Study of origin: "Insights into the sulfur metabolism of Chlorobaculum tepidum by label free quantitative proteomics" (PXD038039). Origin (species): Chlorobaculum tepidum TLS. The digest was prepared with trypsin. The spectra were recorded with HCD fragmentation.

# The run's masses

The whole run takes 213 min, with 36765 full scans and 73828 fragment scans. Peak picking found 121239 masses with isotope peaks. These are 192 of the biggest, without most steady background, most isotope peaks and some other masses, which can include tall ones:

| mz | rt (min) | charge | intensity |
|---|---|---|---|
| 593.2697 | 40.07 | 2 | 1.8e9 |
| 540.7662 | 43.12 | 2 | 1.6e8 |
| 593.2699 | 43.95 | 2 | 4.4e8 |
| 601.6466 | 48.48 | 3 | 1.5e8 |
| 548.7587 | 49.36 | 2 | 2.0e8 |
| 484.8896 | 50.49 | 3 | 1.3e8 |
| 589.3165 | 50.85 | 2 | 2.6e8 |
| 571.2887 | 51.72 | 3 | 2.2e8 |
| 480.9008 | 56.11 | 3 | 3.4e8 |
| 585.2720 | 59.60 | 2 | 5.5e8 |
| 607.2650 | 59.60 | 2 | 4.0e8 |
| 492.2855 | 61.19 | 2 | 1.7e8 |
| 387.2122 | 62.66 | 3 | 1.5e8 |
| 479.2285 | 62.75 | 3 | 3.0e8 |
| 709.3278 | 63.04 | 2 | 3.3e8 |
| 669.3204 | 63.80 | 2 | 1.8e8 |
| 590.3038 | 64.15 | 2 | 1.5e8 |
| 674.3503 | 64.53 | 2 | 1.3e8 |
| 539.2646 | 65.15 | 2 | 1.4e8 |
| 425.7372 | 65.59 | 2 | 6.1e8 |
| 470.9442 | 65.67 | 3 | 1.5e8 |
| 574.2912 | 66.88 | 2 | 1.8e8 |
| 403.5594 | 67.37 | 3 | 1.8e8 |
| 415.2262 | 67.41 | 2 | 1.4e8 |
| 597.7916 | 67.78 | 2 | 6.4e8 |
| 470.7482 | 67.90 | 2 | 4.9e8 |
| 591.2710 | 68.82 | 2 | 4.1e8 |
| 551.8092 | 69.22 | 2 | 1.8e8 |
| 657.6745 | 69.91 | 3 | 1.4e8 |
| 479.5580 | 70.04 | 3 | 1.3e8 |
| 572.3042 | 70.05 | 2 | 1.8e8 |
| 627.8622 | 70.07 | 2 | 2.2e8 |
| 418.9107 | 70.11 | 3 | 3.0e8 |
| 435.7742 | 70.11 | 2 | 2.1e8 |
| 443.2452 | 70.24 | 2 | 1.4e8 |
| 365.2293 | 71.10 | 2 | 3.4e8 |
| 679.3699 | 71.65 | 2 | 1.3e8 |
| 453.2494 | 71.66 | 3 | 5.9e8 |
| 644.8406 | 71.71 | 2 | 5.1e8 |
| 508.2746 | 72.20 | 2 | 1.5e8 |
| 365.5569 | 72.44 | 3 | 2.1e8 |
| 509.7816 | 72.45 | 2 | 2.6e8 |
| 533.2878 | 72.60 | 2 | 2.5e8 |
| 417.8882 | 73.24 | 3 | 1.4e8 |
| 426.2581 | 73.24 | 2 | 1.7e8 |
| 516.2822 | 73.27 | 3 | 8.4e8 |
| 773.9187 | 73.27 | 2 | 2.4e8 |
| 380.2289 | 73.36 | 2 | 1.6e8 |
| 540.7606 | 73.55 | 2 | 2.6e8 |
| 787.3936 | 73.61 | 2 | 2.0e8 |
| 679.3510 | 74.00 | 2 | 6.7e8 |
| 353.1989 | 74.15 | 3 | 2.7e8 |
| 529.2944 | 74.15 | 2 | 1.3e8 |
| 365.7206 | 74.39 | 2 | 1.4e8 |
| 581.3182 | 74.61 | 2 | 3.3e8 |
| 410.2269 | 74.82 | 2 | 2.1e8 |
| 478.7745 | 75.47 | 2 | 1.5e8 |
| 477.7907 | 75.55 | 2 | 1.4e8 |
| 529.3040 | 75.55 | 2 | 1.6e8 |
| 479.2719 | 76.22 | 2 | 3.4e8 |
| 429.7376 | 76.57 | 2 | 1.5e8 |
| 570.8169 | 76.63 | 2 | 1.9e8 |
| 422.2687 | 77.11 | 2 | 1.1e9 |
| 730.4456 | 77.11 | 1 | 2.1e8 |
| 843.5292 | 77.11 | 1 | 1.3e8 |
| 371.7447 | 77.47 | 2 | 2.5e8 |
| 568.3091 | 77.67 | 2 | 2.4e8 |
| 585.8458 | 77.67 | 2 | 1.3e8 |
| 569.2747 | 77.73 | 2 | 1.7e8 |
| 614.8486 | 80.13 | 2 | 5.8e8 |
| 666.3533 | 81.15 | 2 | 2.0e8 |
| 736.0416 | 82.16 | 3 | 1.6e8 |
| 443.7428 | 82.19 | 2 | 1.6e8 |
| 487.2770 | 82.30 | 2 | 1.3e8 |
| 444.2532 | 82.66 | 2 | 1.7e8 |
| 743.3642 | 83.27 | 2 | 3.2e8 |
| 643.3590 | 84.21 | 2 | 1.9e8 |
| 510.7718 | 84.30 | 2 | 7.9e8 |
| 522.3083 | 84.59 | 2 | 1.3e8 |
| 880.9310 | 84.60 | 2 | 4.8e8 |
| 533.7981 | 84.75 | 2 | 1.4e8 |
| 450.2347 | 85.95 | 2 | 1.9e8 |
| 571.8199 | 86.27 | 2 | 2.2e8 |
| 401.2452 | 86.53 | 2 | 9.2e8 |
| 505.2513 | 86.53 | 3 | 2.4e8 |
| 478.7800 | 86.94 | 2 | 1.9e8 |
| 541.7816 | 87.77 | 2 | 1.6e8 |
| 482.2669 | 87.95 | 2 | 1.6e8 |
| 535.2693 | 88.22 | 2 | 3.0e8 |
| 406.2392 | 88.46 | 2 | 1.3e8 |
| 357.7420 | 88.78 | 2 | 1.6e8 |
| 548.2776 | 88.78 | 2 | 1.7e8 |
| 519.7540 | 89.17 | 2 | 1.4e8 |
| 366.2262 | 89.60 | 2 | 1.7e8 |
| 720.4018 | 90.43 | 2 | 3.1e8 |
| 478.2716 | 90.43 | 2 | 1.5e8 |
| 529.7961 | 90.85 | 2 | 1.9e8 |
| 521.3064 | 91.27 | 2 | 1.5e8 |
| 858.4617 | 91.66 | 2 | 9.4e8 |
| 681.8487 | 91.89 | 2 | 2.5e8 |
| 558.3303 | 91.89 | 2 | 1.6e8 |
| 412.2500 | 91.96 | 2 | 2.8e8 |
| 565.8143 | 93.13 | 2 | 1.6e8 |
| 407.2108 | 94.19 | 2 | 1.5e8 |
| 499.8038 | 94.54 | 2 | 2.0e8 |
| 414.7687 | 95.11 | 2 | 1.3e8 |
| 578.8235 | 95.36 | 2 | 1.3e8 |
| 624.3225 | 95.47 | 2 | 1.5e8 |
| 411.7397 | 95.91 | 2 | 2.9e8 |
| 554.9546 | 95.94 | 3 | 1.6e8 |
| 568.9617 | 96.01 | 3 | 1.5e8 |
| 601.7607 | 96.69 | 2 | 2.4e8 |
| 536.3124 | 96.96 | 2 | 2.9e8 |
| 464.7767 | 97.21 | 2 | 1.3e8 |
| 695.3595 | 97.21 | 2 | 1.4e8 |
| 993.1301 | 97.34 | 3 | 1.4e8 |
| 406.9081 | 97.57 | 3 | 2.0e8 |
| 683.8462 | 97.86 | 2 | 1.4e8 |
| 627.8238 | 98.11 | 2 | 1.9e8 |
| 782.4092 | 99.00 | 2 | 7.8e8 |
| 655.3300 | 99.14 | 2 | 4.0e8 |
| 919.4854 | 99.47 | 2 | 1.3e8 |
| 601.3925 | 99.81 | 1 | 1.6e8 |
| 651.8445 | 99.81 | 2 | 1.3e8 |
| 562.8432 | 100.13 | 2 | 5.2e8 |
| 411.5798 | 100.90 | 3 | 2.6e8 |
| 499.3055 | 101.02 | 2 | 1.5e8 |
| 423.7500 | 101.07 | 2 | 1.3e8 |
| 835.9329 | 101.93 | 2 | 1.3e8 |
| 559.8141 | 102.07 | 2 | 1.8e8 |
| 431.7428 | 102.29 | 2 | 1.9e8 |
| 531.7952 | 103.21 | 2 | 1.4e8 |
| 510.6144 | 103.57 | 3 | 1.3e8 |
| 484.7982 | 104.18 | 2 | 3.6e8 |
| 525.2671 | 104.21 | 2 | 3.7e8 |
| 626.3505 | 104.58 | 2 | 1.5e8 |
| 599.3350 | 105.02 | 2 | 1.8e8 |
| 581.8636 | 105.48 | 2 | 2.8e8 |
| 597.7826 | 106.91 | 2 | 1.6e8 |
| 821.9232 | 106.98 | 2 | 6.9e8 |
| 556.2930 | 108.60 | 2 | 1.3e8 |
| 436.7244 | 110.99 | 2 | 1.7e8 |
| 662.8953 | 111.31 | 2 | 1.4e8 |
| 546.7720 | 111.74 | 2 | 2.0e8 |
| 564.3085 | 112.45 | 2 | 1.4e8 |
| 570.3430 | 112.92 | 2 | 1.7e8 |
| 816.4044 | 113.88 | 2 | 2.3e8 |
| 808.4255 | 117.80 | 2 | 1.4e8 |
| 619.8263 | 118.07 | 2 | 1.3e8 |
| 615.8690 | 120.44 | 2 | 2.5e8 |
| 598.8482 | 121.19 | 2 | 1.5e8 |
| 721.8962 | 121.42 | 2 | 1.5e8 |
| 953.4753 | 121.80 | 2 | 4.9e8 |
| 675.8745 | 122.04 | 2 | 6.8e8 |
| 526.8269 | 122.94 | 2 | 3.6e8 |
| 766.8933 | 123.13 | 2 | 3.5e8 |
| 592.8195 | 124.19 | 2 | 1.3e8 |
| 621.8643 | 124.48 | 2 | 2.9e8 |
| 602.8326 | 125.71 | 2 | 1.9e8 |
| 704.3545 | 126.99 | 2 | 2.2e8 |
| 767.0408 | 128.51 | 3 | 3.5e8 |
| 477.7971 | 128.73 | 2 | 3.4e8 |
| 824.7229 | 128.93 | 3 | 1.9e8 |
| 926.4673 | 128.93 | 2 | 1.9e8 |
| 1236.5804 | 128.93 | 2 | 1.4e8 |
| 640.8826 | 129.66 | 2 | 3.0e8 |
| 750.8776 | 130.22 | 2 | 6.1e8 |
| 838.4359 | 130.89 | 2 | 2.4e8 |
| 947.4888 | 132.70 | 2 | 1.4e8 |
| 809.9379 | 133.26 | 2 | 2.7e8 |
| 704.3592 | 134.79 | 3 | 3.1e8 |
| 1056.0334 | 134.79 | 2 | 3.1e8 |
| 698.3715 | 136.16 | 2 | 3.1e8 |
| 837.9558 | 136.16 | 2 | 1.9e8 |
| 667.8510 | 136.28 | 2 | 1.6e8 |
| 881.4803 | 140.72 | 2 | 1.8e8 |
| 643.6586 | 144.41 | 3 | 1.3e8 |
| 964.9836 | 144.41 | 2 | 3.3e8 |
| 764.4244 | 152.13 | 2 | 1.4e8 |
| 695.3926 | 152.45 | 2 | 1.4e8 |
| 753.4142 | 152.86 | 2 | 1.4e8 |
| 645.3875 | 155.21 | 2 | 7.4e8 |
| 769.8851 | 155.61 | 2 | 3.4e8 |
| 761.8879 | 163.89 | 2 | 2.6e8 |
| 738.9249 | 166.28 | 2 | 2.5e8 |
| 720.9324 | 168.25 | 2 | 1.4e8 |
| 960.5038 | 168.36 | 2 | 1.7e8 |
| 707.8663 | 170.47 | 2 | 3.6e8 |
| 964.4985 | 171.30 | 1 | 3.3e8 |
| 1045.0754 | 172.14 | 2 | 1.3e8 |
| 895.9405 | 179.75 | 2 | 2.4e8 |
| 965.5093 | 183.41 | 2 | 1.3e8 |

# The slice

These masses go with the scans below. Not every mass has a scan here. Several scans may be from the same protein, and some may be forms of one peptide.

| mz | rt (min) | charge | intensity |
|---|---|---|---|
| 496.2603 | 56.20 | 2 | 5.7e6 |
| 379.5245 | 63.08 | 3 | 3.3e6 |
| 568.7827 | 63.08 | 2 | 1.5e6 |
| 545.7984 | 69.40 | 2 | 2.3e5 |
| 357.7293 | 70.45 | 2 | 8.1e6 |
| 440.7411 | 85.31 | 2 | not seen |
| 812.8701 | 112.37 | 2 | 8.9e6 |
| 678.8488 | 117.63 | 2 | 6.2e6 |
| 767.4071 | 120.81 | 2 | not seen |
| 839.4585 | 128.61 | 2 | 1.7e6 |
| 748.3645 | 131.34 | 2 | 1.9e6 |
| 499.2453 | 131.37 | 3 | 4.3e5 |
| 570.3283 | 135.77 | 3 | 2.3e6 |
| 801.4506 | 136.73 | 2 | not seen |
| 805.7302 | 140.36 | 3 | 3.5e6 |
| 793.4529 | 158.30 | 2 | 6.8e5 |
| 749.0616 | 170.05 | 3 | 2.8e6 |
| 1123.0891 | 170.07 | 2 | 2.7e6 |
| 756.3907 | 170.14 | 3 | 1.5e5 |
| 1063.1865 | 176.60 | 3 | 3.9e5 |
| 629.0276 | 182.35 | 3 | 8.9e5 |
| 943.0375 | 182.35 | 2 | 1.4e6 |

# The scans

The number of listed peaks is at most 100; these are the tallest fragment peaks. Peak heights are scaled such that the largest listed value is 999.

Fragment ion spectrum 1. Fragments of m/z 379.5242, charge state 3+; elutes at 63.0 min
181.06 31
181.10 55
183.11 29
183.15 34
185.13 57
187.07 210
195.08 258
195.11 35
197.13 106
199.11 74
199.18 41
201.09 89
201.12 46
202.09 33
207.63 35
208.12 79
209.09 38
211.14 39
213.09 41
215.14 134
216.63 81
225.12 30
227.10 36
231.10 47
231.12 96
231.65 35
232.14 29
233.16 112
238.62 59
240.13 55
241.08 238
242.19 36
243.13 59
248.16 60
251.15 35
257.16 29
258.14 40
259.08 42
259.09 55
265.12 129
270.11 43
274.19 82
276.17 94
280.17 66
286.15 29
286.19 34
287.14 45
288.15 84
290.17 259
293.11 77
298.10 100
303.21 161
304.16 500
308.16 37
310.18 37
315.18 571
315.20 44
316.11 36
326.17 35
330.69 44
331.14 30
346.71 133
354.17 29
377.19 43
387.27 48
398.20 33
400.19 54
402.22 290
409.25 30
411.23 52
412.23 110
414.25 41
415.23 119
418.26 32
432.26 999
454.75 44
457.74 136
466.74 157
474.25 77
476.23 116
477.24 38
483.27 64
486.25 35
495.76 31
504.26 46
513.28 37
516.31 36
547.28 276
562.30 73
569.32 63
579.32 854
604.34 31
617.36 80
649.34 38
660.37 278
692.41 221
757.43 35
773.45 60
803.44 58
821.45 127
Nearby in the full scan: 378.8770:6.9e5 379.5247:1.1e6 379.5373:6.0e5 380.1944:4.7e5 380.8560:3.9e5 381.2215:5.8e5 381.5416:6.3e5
Marked peaks:
m/z 304.16: y2
m/z 432.26: y3
m/z 216.63: y3(2+)
m/z 579.32: y4
m/z 290.17: y4(2+)
m/z 692.41: y5
m/z 346.71: y5(2+)
m/z 821.45: y6
m/z 411.23: y6(2+)
m/z 504.26: y8(2+)
m/z 187.07: b2
m/z 316.11: b3
m/z 286.15: y2-H2O
m/z 287.14: y2-NH3
m/z 414.25: y3-H2O
m/z 415.23: y3-NH3
m/z 207.63: y3-H2O(2+)
m/z 208.12: y3-NH3(2+)
m/z 562.30: y4-NH3
m/z 803.44: y6-H2O
m/z 402.22: y6-H2O(2+)
m/z 466.74: y7-H2O(2+)
m/z 298.10: b3-H2O
m/z 215.14: int. EL-CO
m/z 225.12: int. EL-H2O
m/z 231.10: int. EE-CO
m/z 240.13: int. KE-H2O
m/z 241.08: int. EE-H2O
m/z 243.13: int. EL
m/z 258.14: int. KE
m/z 259.09: int. EE
m/z 276.17: int. FK
Suggested sequence: EGEELFKER
Match probability: 99%
Source protein: Methionine synthase (metH, Q8KBD1)

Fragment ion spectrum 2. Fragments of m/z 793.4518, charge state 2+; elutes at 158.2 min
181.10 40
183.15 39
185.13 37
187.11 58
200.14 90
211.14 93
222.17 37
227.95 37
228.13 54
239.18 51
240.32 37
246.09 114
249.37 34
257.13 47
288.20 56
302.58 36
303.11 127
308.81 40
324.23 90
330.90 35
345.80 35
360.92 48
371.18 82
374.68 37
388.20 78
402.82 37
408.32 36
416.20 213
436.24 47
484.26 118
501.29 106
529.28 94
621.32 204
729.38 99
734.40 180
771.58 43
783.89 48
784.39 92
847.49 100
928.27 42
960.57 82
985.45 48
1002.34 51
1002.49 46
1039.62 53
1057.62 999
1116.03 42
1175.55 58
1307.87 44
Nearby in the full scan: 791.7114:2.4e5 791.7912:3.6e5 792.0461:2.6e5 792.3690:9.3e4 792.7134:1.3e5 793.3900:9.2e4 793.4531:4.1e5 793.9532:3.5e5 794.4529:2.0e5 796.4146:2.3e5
Marked peaks:
m/z 436.24: y4
m/z 621.32: y7
m/z 734.40: y8
m/z 847.49: y9
m/z 960.57: y10
m/z 1057.62: y11
m/z 416.20: b4
m/z 529.28: b5
m/z 1039.62: y11-H2O
m/z 388.20: a4
m/z 501.29: a5
m/z 183.15: int. IP-CO
m/z 200.14: int. NI-CO
m/z 211.14: int. IP
m/z 228.13: int. NI
m/z 246.09: int. MN
m/z 303.11: int. GMN
m/z 324.23: int. IPL
Suggested sequence: LGMNIPLIIGGATTSK
Match probability: 90%
Source protein: Methionine synthase (metH, Q8KBD1)

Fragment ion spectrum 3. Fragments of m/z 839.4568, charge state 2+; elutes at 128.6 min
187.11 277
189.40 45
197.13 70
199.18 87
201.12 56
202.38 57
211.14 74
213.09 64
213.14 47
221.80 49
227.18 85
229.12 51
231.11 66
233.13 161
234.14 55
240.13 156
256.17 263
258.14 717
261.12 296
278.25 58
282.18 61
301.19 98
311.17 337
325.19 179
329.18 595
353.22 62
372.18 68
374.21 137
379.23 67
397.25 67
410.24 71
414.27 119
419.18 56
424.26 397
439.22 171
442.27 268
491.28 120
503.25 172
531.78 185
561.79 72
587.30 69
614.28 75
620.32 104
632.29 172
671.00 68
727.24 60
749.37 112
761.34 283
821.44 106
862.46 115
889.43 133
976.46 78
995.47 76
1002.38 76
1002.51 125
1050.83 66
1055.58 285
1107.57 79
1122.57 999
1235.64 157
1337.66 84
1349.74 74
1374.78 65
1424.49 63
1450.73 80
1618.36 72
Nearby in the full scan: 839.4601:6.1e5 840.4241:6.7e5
Marked peaks:
m/z 234.14: y2
m/z 491.28: y4
m/z 620.32: y5
m/z 749.37: y6
m/z 862.46: y7
m/z 1122.57: y9
m/z 561.79: y9(2+)
m/z 1235.64: y10
m/z 187.11: b2
m/z 258.14: b3
m/z 329.18: b4
m/z 442.27: b5
m/z 240.13: b3-H2O
m/z 311.17: b4-H2O
m/z 424.26: b5-H2O
m/z 301.19: a4
m/z 414.27: a5
m/z 199.18: int. LI-CO
m/z 211.14: int. IP
m/z 227.18: int. LI
m/z 233.13: int. PY-CO
m/z 256.17: int. AAL
m/z 261.12: int. PY
m/z 372.18: int. IEE
m/z 374.21: int. IPY
m/z 503.25: int. PYIE
m/z 632.29: int. PYIEE
m/z 761.34: int. PYIEEE
Suggested sequence: SVAALIPYIEEEKSK selected as M+1
Match probability: 99%
Source protein: Methionine synthase (metH, Q8KBD1)

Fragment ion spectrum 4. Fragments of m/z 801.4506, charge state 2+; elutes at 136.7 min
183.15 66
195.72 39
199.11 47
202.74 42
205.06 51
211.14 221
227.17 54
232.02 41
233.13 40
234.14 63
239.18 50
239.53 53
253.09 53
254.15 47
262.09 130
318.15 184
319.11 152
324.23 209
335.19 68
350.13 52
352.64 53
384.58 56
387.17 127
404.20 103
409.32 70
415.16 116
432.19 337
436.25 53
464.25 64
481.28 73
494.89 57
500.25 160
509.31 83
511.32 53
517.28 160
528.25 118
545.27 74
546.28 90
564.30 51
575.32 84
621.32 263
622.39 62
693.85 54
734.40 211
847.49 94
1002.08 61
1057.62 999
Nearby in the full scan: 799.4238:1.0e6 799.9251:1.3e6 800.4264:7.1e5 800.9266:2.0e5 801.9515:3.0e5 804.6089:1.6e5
Against scan 2, this peptide measures about 16.00 Da heavier. The peaks in common include scan 2's y7, y8, y9 and y11. Shifted by that mass: that scan's b4 to 432.19, b5 to 545.27.
Marked peaks:
m/z 234.14: y2
m/z 335.19: y3
m/z 564.30: y6
m/z 621.32: y7
m/z 734.40: y8
m/z 847.49: y9
m/z 1057.62: y11
m/z 318.15: b3
m/z 432.19: b4
m/z 545.27: b5
m/z 546.28: y6-H2O
m/z 254.15: b3-CH4SO
m/z 415.16: b4-NH3
m/z 481.28: b5-CH4SO
m/z 528.25: b5-NH3
m/z 404.20: a4
m/z 517.28: a5
m/z 183.15: int. IP-CO
m/z 205.06: int. GM[Oxidation]
m/z 211.14: int. IP
m/z 227.17: int. LI
m/z 262.09: int. M[Oxidation]N
m/z 319.11: int. GM[Oxidation]N
m/z 324.23: int. IPL
Suggested sequence: LGM[Oxidation]NIPLIIGGATTSK
Match probability: 99%
Source protein: Methionine synthase (metH, Q8KBD1)

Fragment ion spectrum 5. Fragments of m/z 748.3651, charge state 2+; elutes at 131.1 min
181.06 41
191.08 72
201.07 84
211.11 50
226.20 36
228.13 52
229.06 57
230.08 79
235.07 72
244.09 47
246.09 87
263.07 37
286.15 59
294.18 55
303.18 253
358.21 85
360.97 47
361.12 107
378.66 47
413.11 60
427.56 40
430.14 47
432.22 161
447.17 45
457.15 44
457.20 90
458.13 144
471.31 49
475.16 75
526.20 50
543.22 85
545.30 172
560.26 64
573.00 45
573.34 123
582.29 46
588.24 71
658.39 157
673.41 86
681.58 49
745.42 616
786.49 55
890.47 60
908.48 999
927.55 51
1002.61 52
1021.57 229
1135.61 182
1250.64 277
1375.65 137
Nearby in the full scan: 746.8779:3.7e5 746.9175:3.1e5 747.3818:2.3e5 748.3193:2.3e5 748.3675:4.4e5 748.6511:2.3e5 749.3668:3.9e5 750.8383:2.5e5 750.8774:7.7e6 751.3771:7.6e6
Marked peaks:
m/z 303.18: y2
m/z 432.22: y3
m/z 545.30: y4
m/z 658.39: y5
m/z 745.42: y6
m/z 908.48: y7
m/z 1021.57: y8
m/z 1135.61: y9
m/z 1250.64: y10
m/z 246.09: b2
m/z 361.12: b3
m/z 475.16: b4
m/z 588.24: b5
m/z 286.15: y2-NH3
m/z 890.47: y7-H2O
m/z 229.06: b2-NH3
m/z 457.15: b4-H2O
m/z 458.13: b4-NH3
m/z 447.17: a4
m/z 228.13: int. NL
m/z 230.08: int. ND
m/z 457.20: int. NDNL
Suggested sequence: MNDNLYSLIEQR
Match probability: 99%
Source protein: Methionine synthase (metH, Q8KBD1)

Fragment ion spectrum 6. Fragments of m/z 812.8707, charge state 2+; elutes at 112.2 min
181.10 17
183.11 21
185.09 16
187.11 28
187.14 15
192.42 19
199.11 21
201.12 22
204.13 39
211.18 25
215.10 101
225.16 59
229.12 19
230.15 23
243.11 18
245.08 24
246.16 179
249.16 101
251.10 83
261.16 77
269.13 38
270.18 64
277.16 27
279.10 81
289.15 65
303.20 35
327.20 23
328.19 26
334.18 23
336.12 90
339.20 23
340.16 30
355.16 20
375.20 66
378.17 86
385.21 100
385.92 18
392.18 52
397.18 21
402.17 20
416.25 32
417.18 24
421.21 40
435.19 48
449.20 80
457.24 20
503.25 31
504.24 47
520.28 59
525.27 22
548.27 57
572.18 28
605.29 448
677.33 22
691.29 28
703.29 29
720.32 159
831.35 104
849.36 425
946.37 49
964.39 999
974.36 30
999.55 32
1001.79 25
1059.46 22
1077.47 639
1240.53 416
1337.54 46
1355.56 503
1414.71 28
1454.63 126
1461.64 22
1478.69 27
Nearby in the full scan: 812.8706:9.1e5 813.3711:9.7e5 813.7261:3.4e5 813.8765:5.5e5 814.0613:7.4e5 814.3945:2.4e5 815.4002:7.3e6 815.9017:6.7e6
Marked peaks:
m/z 246.16: y2
m/z 375.20: y3
m/z 504.24: y4
m/z 605.29: y5
m/z 720.32: y6
m/z 849.36: y7
m/z 964.39: y8
m/z 1077.47: y9
m/z 1240.53: y10
m/z 1355.56: y11
m/z 1454.63: y12
m/z 270.18: b3
m/z 385.21: b4
m/z 548.27: b5
m/z 703.29: y6-NH3
m/z 831.35: y7-H2O
m/z 946.37: y8-H2O
m/z 1059.46: y9-H2O
m/z 1337.54: y11-H2O
m/z 520.28: a5
m/z 187.11: int. VD-CO
m/z 201.12: int. ID-CO
m/z 215.10: int. VD
m/z 229.12: int. ID
m/z 245.08: int. DE
m/z 249.16: int. YI-CO
m/z 251.10: int. DY-CO
m/z 277.16: int. YI
m/z 279.10: int. DY
m/z 328.19: int. IVD
m/z 378.17: int. VDY
m/z 392.18: int. DYI
Suggested sequence: GIVDYIDEDTEEAR
Match probability: 99%
Source protein: Methionine synthase (metH, Q8KBD1)

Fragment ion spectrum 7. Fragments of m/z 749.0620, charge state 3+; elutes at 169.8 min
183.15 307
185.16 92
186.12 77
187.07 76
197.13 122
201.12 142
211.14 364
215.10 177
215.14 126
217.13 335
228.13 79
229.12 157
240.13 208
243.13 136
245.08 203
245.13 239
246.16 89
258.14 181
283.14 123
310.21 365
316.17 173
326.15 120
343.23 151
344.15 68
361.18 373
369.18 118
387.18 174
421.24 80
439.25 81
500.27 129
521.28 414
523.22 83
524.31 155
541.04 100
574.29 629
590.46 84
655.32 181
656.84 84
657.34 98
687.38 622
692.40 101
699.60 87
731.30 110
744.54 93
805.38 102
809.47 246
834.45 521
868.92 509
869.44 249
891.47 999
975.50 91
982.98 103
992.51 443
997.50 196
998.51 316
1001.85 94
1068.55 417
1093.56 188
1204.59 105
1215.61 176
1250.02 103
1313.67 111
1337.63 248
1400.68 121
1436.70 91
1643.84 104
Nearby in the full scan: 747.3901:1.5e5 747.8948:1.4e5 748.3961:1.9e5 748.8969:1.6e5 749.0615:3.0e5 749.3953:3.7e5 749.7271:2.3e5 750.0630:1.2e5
Marked peaks:
m/z 361.18: y3
m/z 574.29: y5
m/z 687.38: y6
m/z 834.45: y7
m/z 891.47: y8
m/z 992.51: y9
m/z 1093.56: y10
m/z 1337.63: y12
m/z 1436.70: y13
m/z 201.12: b2
m/z 258.14: b3
m/z 500.27: b5
m/z 809.47: b8
m/z 975.50: y9-NH3
m/z 1204.59: y11-H2O
m/z 240.13: b3-H2O
m/z 692.40: b7-H2O
m/z 183.15: int. PL-CO
m/z 187.07: int. GE
m/z 211.14: int. PL
m/z 215.10: int. VD
m/z 215.14: int. LE-CO
m/z 228.13: int. IN
m/z 243.13: int. LE
m/z 245.08: int. DE
m/z 310.21: int. PLV
m/z 387.18: int. SGLE
m/z 439.25: int. EPLV
m/z 524.31: int. PLVVD
Suggested sequence: LSGLEPLVVDETTGFINVGER
Match probability: 98%
Source protein: Methionine synthase (metH, Q8KBD1)

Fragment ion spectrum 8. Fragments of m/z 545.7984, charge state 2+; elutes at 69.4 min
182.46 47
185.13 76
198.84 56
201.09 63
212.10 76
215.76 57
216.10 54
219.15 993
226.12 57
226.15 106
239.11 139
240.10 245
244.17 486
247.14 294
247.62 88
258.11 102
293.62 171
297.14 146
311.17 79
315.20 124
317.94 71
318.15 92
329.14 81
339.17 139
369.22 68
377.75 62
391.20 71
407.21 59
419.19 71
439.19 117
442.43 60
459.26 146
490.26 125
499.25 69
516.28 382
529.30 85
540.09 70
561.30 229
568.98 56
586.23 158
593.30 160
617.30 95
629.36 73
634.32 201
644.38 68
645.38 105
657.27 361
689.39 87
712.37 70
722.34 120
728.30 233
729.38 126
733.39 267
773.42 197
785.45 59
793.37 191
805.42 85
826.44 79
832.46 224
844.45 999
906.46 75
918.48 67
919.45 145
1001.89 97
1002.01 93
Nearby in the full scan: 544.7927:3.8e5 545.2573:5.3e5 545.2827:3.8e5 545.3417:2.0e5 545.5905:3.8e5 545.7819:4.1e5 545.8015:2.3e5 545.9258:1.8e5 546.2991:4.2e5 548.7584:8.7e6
Marked peaks:
m/z 459.26: y4
m/z 516.28: y5
m/z 629.36: y6
m/z 773.42: y8
m/z 844.45: y9
m/z 247.14: b2
m/z 499.25: y5-NH3
m/z 826.44: y9-H2O
m/z 219.15: a2
m/z 216.10: int. AGS
m/z 369.22: int. IGPT
Suggested sequence: FVAGSIGPTNK
Match probability: 99%
Source protein: Methionine synthase (metH, Q8KBD1)
Apparently also in the isolation window: THEAM[Oxidation]AALAETM[Oxidation]TPK, charge 3, m/z 545.26; its peaks: b2 239.11, y2 244.17, b4 439.19, b5 586.23, y5 593.30, b6 657.27, y6 722.34, b7 728.30, y7 793.37, y8 906.46

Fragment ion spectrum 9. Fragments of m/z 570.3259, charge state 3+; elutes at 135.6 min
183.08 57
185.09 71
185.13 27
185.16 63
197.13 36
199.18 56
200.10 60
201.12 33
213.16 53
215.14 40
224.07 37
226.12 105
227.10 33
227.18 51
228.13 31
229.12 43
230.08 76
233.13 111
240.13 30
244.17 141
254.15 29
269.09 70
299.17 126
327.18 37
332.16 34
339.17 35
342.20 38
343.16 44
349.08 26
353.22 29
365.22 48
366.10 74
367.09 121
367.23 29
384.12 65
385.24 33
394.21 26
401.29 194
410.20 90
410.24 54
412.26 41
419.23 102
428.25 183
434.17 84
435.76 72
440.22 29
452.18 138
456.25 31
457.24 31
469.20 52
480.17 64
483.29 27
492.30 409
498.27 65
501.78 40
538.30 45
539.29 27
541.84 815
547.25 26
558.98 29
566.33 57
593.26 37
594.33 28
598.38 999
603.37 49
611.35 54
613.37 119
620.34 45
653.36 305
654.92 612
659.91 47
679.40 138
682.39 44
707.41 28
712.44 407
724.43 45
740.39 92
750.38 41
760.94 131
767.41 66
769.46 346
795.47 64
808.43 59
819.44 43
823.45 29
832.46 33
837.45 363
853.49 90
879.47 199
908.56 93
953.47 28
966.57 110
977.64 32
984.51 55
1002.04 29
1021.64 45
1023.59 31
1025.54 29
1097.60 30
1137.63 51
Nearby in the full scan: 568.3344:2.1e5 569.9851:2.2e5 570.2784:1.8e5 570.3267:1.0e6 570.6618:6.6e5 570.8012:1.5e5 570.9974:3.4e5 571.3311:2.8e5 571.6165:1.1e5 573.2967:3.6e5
Marked peaks:
m/z 401.29: y3
m/z 613.37: y5
m/z 385.24: y6(2+)
m/z 435.76: y7(2+)
m/z 492.30: y8(2+)
m/z 541.84: y9(2+)
m/z 598.38: y10(2+)
m/z 654.92: y11(2+)
m/z 712.44: y12(2+)
m/z 853.49: y7-NH3
m/z 966.57: y8-NH3
m/z 760.94: y13-NH3(2+)
m/z 269.09: b3-NH3
m/z 384.12: b4-NH3
m/z 185.16: int. LV-CO
m/z 197.13: int. IT-H2O
m/z 199.18: int. LL-CO
m/z 201.12: int. DL-CO
m/z 213.16: int. LV
m/z 215.14: int. IT
m/z 227.18: int. LL
m/z 229.12: int. DL
m/z 230.08: int. ND
m/z 342.20: int. DLL
m/z 343.16: int. NDL
m/z 456.25: int. NDLL
Suggested sequence: GNNDLLVITRPDIIR
Match probability: 99%
Source protein: Methionine synthase (metH, Q8KBD1)
Apparently also in the isolation window: AQLNALLFPSPQPSPK, charge 3, m/z 569.99; its peaks: b2 200.10, y2 244.17, y4 428.25, b5 498.27, b6 611.35, y6 653.36, b7 724.43, y7 740.39, y8 837.45, y9 984.51, y10 1097.60

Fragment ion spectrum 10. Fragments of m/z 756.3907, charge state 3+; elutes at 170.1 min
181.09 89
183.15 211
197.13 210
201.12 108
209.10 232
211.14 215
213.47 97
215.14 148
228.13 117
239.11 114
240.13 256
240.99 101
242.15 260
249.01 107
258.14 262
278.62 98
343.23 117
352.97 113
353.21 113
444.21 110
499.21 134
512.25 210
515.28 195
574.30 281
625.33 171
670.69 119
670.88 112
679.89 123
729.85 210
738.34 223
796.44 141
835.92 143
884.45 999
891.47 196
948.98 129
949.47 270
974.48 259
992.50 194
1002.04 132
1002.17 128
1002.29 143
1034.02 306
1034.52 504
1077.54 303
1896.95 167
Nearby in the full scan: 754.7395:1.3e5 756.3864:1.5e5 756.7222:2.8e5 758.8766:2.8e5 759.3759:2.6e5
Relative to scan 7, the neutral mass is about 21.99 Da heavier. Shared peaks include scan 7's b2, b3, y5, y8 and y9.
Marked peaks:
m/z 181.09: y3(2+)
m/z 574.30: y5
m/z 891.47: y8
m/z 992.50: y9
m/z 729.85: y13(2+)
m/z 835.92: y15(2+)
m/z 884.45: y16(2+)
m/z 1896.95: y17
m/z 948.98: y17(2+)
m/z 1034.02: y19(2+)
m/z 1077.54: y20(2+)
m/z 201.12: b2
m/z 258.14: b3
m/z 240.13: b3-H2O
m/z 183.15: int. PL-CO
m/z 211.14: int. PL
m/z 228.13: int. IN
m/z 1034.52: y19(2+)+i
Suggested sequence: LSGLEPLVVDETTGFINVGER with a sodium ion in place of a proton (+21.982 Da); the site is not settled
Match probability: 90%
Source protein: Methionine synthase (metH, Q8KBD1)

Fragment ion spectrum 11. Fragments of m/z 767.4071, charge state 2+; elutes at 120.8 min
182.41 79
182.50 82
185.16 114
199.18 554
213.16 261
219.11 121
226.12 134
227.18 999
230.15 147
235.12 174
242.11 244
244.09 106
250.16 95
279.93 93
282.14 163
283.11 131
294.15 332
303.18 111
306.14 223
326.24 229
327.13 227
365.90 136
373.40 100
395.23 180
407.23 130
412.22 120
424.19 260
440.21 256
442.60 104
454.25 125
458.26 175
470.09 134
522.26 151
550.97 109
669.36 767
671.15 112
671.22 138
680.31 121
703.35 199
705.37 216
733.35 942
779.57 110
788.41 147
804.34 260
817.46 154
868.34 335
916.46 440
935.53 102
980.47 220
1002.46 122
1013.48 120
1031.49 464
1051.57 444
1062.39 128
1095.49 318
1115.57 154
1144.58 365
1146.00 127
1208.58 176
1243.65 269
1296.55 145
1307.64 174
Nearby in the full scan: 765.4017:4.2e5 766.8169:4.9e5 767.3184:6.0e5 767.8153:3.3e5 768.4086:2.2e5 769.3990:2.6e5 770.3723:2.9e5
Marked peaks:
m/z 303.18: y2
m/z 705.37: y6
m/z 980.47: y9
m/z 1095.49: y10
m/z 1208.58: y11
m/z 1307.64: y12
m/z 227.18: b2
m/z 326.24: b3
m/z 788.41: y7-CH4SO
m/z 916.46: y9-CH4SO
m/z 1031.49: y10-CH4SO
m/z 1144.58: y11-CH4SO
m/z 1243.65: y12-CH4SO
m/z 199.18: a2
m/z 244.09: int. DGA
Suggested sequence: ILVLDGAM[Oxidation]GTMIQR
Match probability: 90%
Source protein: Methionine synthase (metH, Q8KBD1)

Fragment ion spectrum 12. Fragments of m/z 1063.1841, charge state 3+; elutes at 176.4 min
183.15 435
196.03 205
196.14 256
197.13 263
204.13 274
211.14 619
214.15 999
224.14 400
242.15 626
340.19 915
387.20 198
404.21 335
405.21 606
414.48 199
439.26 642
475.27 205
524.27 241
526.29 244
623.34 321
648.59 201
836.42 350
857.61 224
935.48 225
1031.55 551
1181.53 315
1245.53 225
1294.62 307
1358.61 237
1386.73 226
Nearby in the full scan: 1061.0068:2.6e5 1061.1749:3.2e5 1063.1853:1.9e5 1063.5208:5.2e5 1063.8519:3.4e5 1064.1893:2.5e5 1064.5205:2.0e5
Marked peaks:
m/z 204.13: y2
m/z 404.21: y4
m/z 836.42: y8
m/z 935.48: y9
m/z 242.15: b2
m/z 405.21: b3
m/z 224.14: b2-H2O
m/z 387.20: b3-H2O
m/z 214.15: a2
m/z 340.19: int. PLE
m/z 439.26: int. PLEV
m/z 524.27: int. PSPLE
m/z 623.34: int. PSPLEV
Suggested sequence: QLYPSPLEVIEGPLM[Oxidation]NGM[Oxidation]NHVGDLFAEGK
Match probability: 60%
Source protein: Methionine synthase (metH, Q8KBD1), if the peptide is right

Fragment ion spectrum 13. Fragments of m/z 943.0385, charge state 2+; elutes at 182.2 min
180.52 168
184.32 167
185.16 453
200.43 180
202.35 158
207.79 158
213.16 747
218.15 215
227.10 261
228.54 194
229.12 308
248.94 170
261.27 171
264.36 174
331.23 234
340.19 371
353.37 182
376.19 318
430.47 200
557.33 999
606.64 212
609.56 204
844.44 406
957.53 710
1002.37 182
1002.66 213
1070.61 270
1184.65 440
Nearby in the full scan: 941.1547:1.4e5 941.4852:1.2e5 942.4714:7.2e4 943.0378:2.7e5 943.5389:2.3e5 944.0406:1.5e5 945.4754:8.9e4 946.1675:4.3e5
Marked peaks:
m/z 218.15: y2
m/z 331.23: y3
m/z 557.33: y5
m/z 844.44: y8
m/z 957.53: y9
m/z 1070.61: y10
m/z 1184.65: y11
m/z 213.16: b2
m/z 185.16: a2
m/z 227.10: int. EP
m/z 229.12: int. VE
m/z 340.19: int. PEI
m/z 376.19: int. VEF
Suggested sequence: VIVEFLNLIASEPEIAK
Match probability: 99%
Source protein: Methionine synthase (metH, Q8KBD1)

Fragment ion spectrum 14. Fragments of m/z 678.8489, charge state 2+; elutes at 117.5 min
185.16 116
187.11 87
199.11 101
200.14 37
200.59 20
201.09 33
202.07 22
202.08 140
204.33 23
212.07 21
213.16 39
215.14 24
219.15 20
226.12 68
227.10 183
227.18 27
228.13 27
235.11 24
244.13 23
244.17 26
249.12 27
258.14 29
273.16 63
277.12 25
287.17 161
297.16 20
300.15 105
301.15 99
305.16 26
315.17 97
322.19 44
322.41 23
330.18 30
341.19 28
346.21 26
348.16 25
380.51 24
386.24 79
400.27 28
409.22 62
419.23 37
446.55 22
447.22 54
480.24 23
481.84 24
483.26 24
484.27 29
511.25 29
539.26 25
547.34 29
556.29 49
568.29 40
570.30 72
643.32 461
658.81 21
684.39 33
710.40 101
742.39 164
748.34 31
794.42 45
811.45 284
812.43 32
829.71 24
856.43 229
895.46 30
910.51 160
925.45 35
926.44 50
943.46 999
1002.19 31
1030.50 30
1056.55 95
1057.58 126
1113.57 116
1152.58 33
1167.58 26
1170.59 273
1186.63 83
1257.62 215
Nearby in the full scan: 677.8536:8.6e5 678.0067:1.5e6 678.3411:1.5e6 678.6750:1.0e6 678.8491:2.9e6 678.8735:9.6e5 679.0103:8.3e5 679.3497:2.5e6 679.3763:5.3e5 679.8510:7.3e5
Marked peaks:
m/z 322.19: y2
m/z 409.22: y3
m/z 556.29: y4
m/z 643.32: y5
m/z 742.39: y6
m/z 856.43: y7
m/z 943.46: y8
m/z 1056.55: y9
m/z 1113.57: y10
m/z 1170.59: y11
m/z 1257.62: y12
m/z 187.11: b2
m/z 244.13: b3
m/z 301.15: b4
m/z 305.16: y2-NH3
m/z 539.26: y4-NH3
m/z 925.45: y8-H2O
m/z 926.44: y8-NH3
m/z 1152.58: y11-H2O
m/z 226.12: b3-H2O
m/z 273.16: a4
m/z 202.08: int. SN
m/z 228.13: int. GGI
m/z 235.11: int. SF
m/z 258.14: int. GIS
m/z 297.16: int. ISN-H2O
m/z 315.17: int. ISN
Suggested sequence: VSGGISNVSFSFR
Match probability: 99%
Source protein: Methionine synthase (metH, Q8KBD1)

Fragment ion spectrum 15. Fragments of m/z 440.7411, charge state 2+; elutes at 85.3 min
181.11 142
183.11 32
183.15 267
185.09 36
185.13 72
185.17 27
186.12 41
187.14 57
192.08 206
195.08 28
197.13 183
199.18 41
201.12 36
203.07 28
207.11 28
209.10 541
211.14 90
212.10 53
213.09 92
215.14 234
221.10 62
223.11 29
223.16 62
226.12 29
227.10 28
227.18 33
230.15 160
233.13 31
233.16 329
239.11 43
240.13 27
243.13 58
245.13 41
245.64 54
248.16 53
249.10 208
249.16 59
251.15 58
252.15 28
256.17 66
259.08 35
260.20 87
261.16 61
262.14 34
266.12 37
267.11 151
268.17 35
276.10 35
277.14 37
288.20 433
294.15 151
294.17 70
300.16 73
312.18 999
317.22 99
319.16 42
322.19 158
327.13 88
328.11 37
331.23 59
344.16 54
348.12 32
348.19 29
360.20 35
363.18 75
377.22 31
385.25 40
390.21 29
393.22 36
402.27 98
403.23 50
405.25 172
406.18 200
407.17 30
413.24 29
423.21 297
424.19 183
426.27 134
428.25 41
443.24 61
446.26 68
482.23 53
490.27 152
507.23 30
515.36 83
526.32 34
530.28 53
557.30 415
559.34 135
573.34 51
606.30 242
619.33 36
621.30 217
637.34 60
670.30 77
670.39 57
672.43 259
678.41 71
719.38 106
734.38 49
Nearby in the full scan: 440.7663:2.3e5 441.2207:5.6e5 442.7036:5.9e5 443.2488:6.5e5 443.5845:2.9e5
Marked peaks:
m/z 260.20: y2
m/z 331.23: y3
m/z 402.27: y4
m/z 515.36: y5
m/z 678.41: y6
m/z 203.07: b2
m/z 385.25: y4-NH3
m/z 348.12: b3-H2O
Suggested sequence: DSYIAALK
Match probability: 90%
Source protein: Methionine synthase (metH, Q8KBD1)
Apparently also in the isolation window: AHILEGLK, charge 2, m/z 440.77; its peaks: b2 209.10, y3 317.22, b3 322.19, y4 446.26, y5 559.34, y6 672.43

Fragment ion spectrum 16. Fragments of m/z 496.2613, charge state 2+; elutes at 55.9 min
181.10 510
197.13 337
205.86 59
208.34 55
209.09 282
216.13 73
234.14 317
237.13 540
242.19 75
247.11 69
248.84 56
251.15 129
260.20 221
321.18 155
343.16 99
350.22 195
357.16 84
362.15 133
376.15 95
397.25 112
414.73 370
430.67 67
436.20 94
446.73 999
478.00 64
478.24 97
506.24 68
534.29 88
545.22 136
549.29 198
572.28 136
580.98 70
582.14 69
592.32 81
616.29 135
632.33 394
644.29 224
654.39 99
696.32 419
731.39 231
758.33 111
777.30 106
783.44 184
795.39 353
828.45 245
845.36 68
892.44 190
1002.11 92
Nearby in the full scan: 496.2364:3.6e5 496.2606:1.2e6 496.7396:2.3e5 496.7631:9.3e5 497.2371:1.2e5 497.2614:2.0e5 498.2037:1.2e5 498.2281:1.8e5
Marked peaks:
m/z 234.14: y2
m/z 321.18: y3
m/z 436.20: y4
m/z 549.29: y5
m/z 696.32: y6
m/z 795.39: y7
m/z 892.44: y8
m/z 446.73: y8(2+)
m/z 197.13: b2
m/z 216.13: y2-H2O
m/z 632.33: y6-CH4SO
m/z 731.39: y7-CH4SO
m/z 828.45: y8-CH4SO
m/z 414.73: y8-CH4SO(2+)
m/z 376.15: int. M[Oxidation]ID
m/z 572.28: int. PVM[Oxidation]ID
Suggested sequence: VPVM[Oxidation]IDSSK
Match probability: 99%
Source protein: Methionine synthase (metH, Q8KBD1)

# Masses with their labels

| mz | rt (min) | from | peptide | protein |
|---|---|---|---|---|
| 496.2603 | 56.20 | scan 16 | VPVM[Oxidation]IDSSK | metH |
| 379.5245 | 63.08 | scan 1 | EGEELFKER | metH |
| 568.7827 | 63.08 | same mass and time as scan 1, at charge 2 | EGEELFKER | metH |
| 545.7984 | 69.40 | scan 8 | FVAGSIGPTNK | metH |
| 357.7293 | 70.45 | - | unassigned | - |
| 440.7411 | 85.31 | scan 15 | DSYIAALK | metH |
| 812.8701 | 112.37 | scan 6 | GIVDYIDEDTEEAR | metH |
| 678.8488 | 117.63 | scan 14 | VSGGISNVSFSFR | metH |
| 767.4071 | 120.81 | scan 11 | ILVLDGAM[Oxidation]GTMIQR | metH |
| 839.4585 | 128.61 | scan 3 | SVAALIPYIEEEKSK selected as M+1 | metH |
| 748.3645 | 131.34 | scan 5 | MNDNLYSLIEQR | metH |
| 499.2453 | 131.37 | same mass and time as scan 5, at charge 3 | MNDNLYSLIEQR | metH |
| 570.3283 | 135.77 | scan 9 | GNNDLLVITRPDIIR | metH |
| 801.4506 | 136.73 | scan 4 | LGM[Oxidation]NIPLIIGGATTSK | metH |
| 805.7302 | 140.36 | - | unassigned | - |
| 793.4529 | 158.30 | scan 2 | LGMNIPLIIGGATTSK | metH |
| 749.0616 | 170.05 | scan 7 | LSGLEPLVVDETTGFINVGER | metH |
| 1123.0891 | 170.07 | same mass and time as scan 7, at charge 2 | LSGLEPLVVDETTGFINVGER | metH |
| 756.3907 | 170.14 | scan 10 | LSGLEPLVVDETTGFINVGER and a sodium ion in place of a proton (+21.982 Da), position not fixed by the fragments | metH |
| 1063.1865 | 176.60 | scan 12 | QLYPSPLEVIEGPLM[Oxidation]NGM[Oxidation]NHVGDLFAEGK (uncertain) | metH, if the peptide is right |
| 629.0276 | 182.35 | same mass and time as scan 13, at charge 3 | VIVEFLNLIASEPEIAK | metH |
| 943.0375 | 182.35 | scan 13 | VIVEFLNLIASEPEIAK | metH |

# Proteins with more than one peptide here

- Scans 1, 2, 3, 4, 5, 6, 7, 8, 9, 10, 11, 13, 14, 15 and 16: 13 peptides of Methionine synthase (metH, Q8KBD1). These scans cover residues 1-26, 48-62, 125-135, 340-360, 410-435, 459-467, 556-568, 666-679, 724-738, 823-838 and 877-884 of its 1228 residues. Scan 12 may belong here too.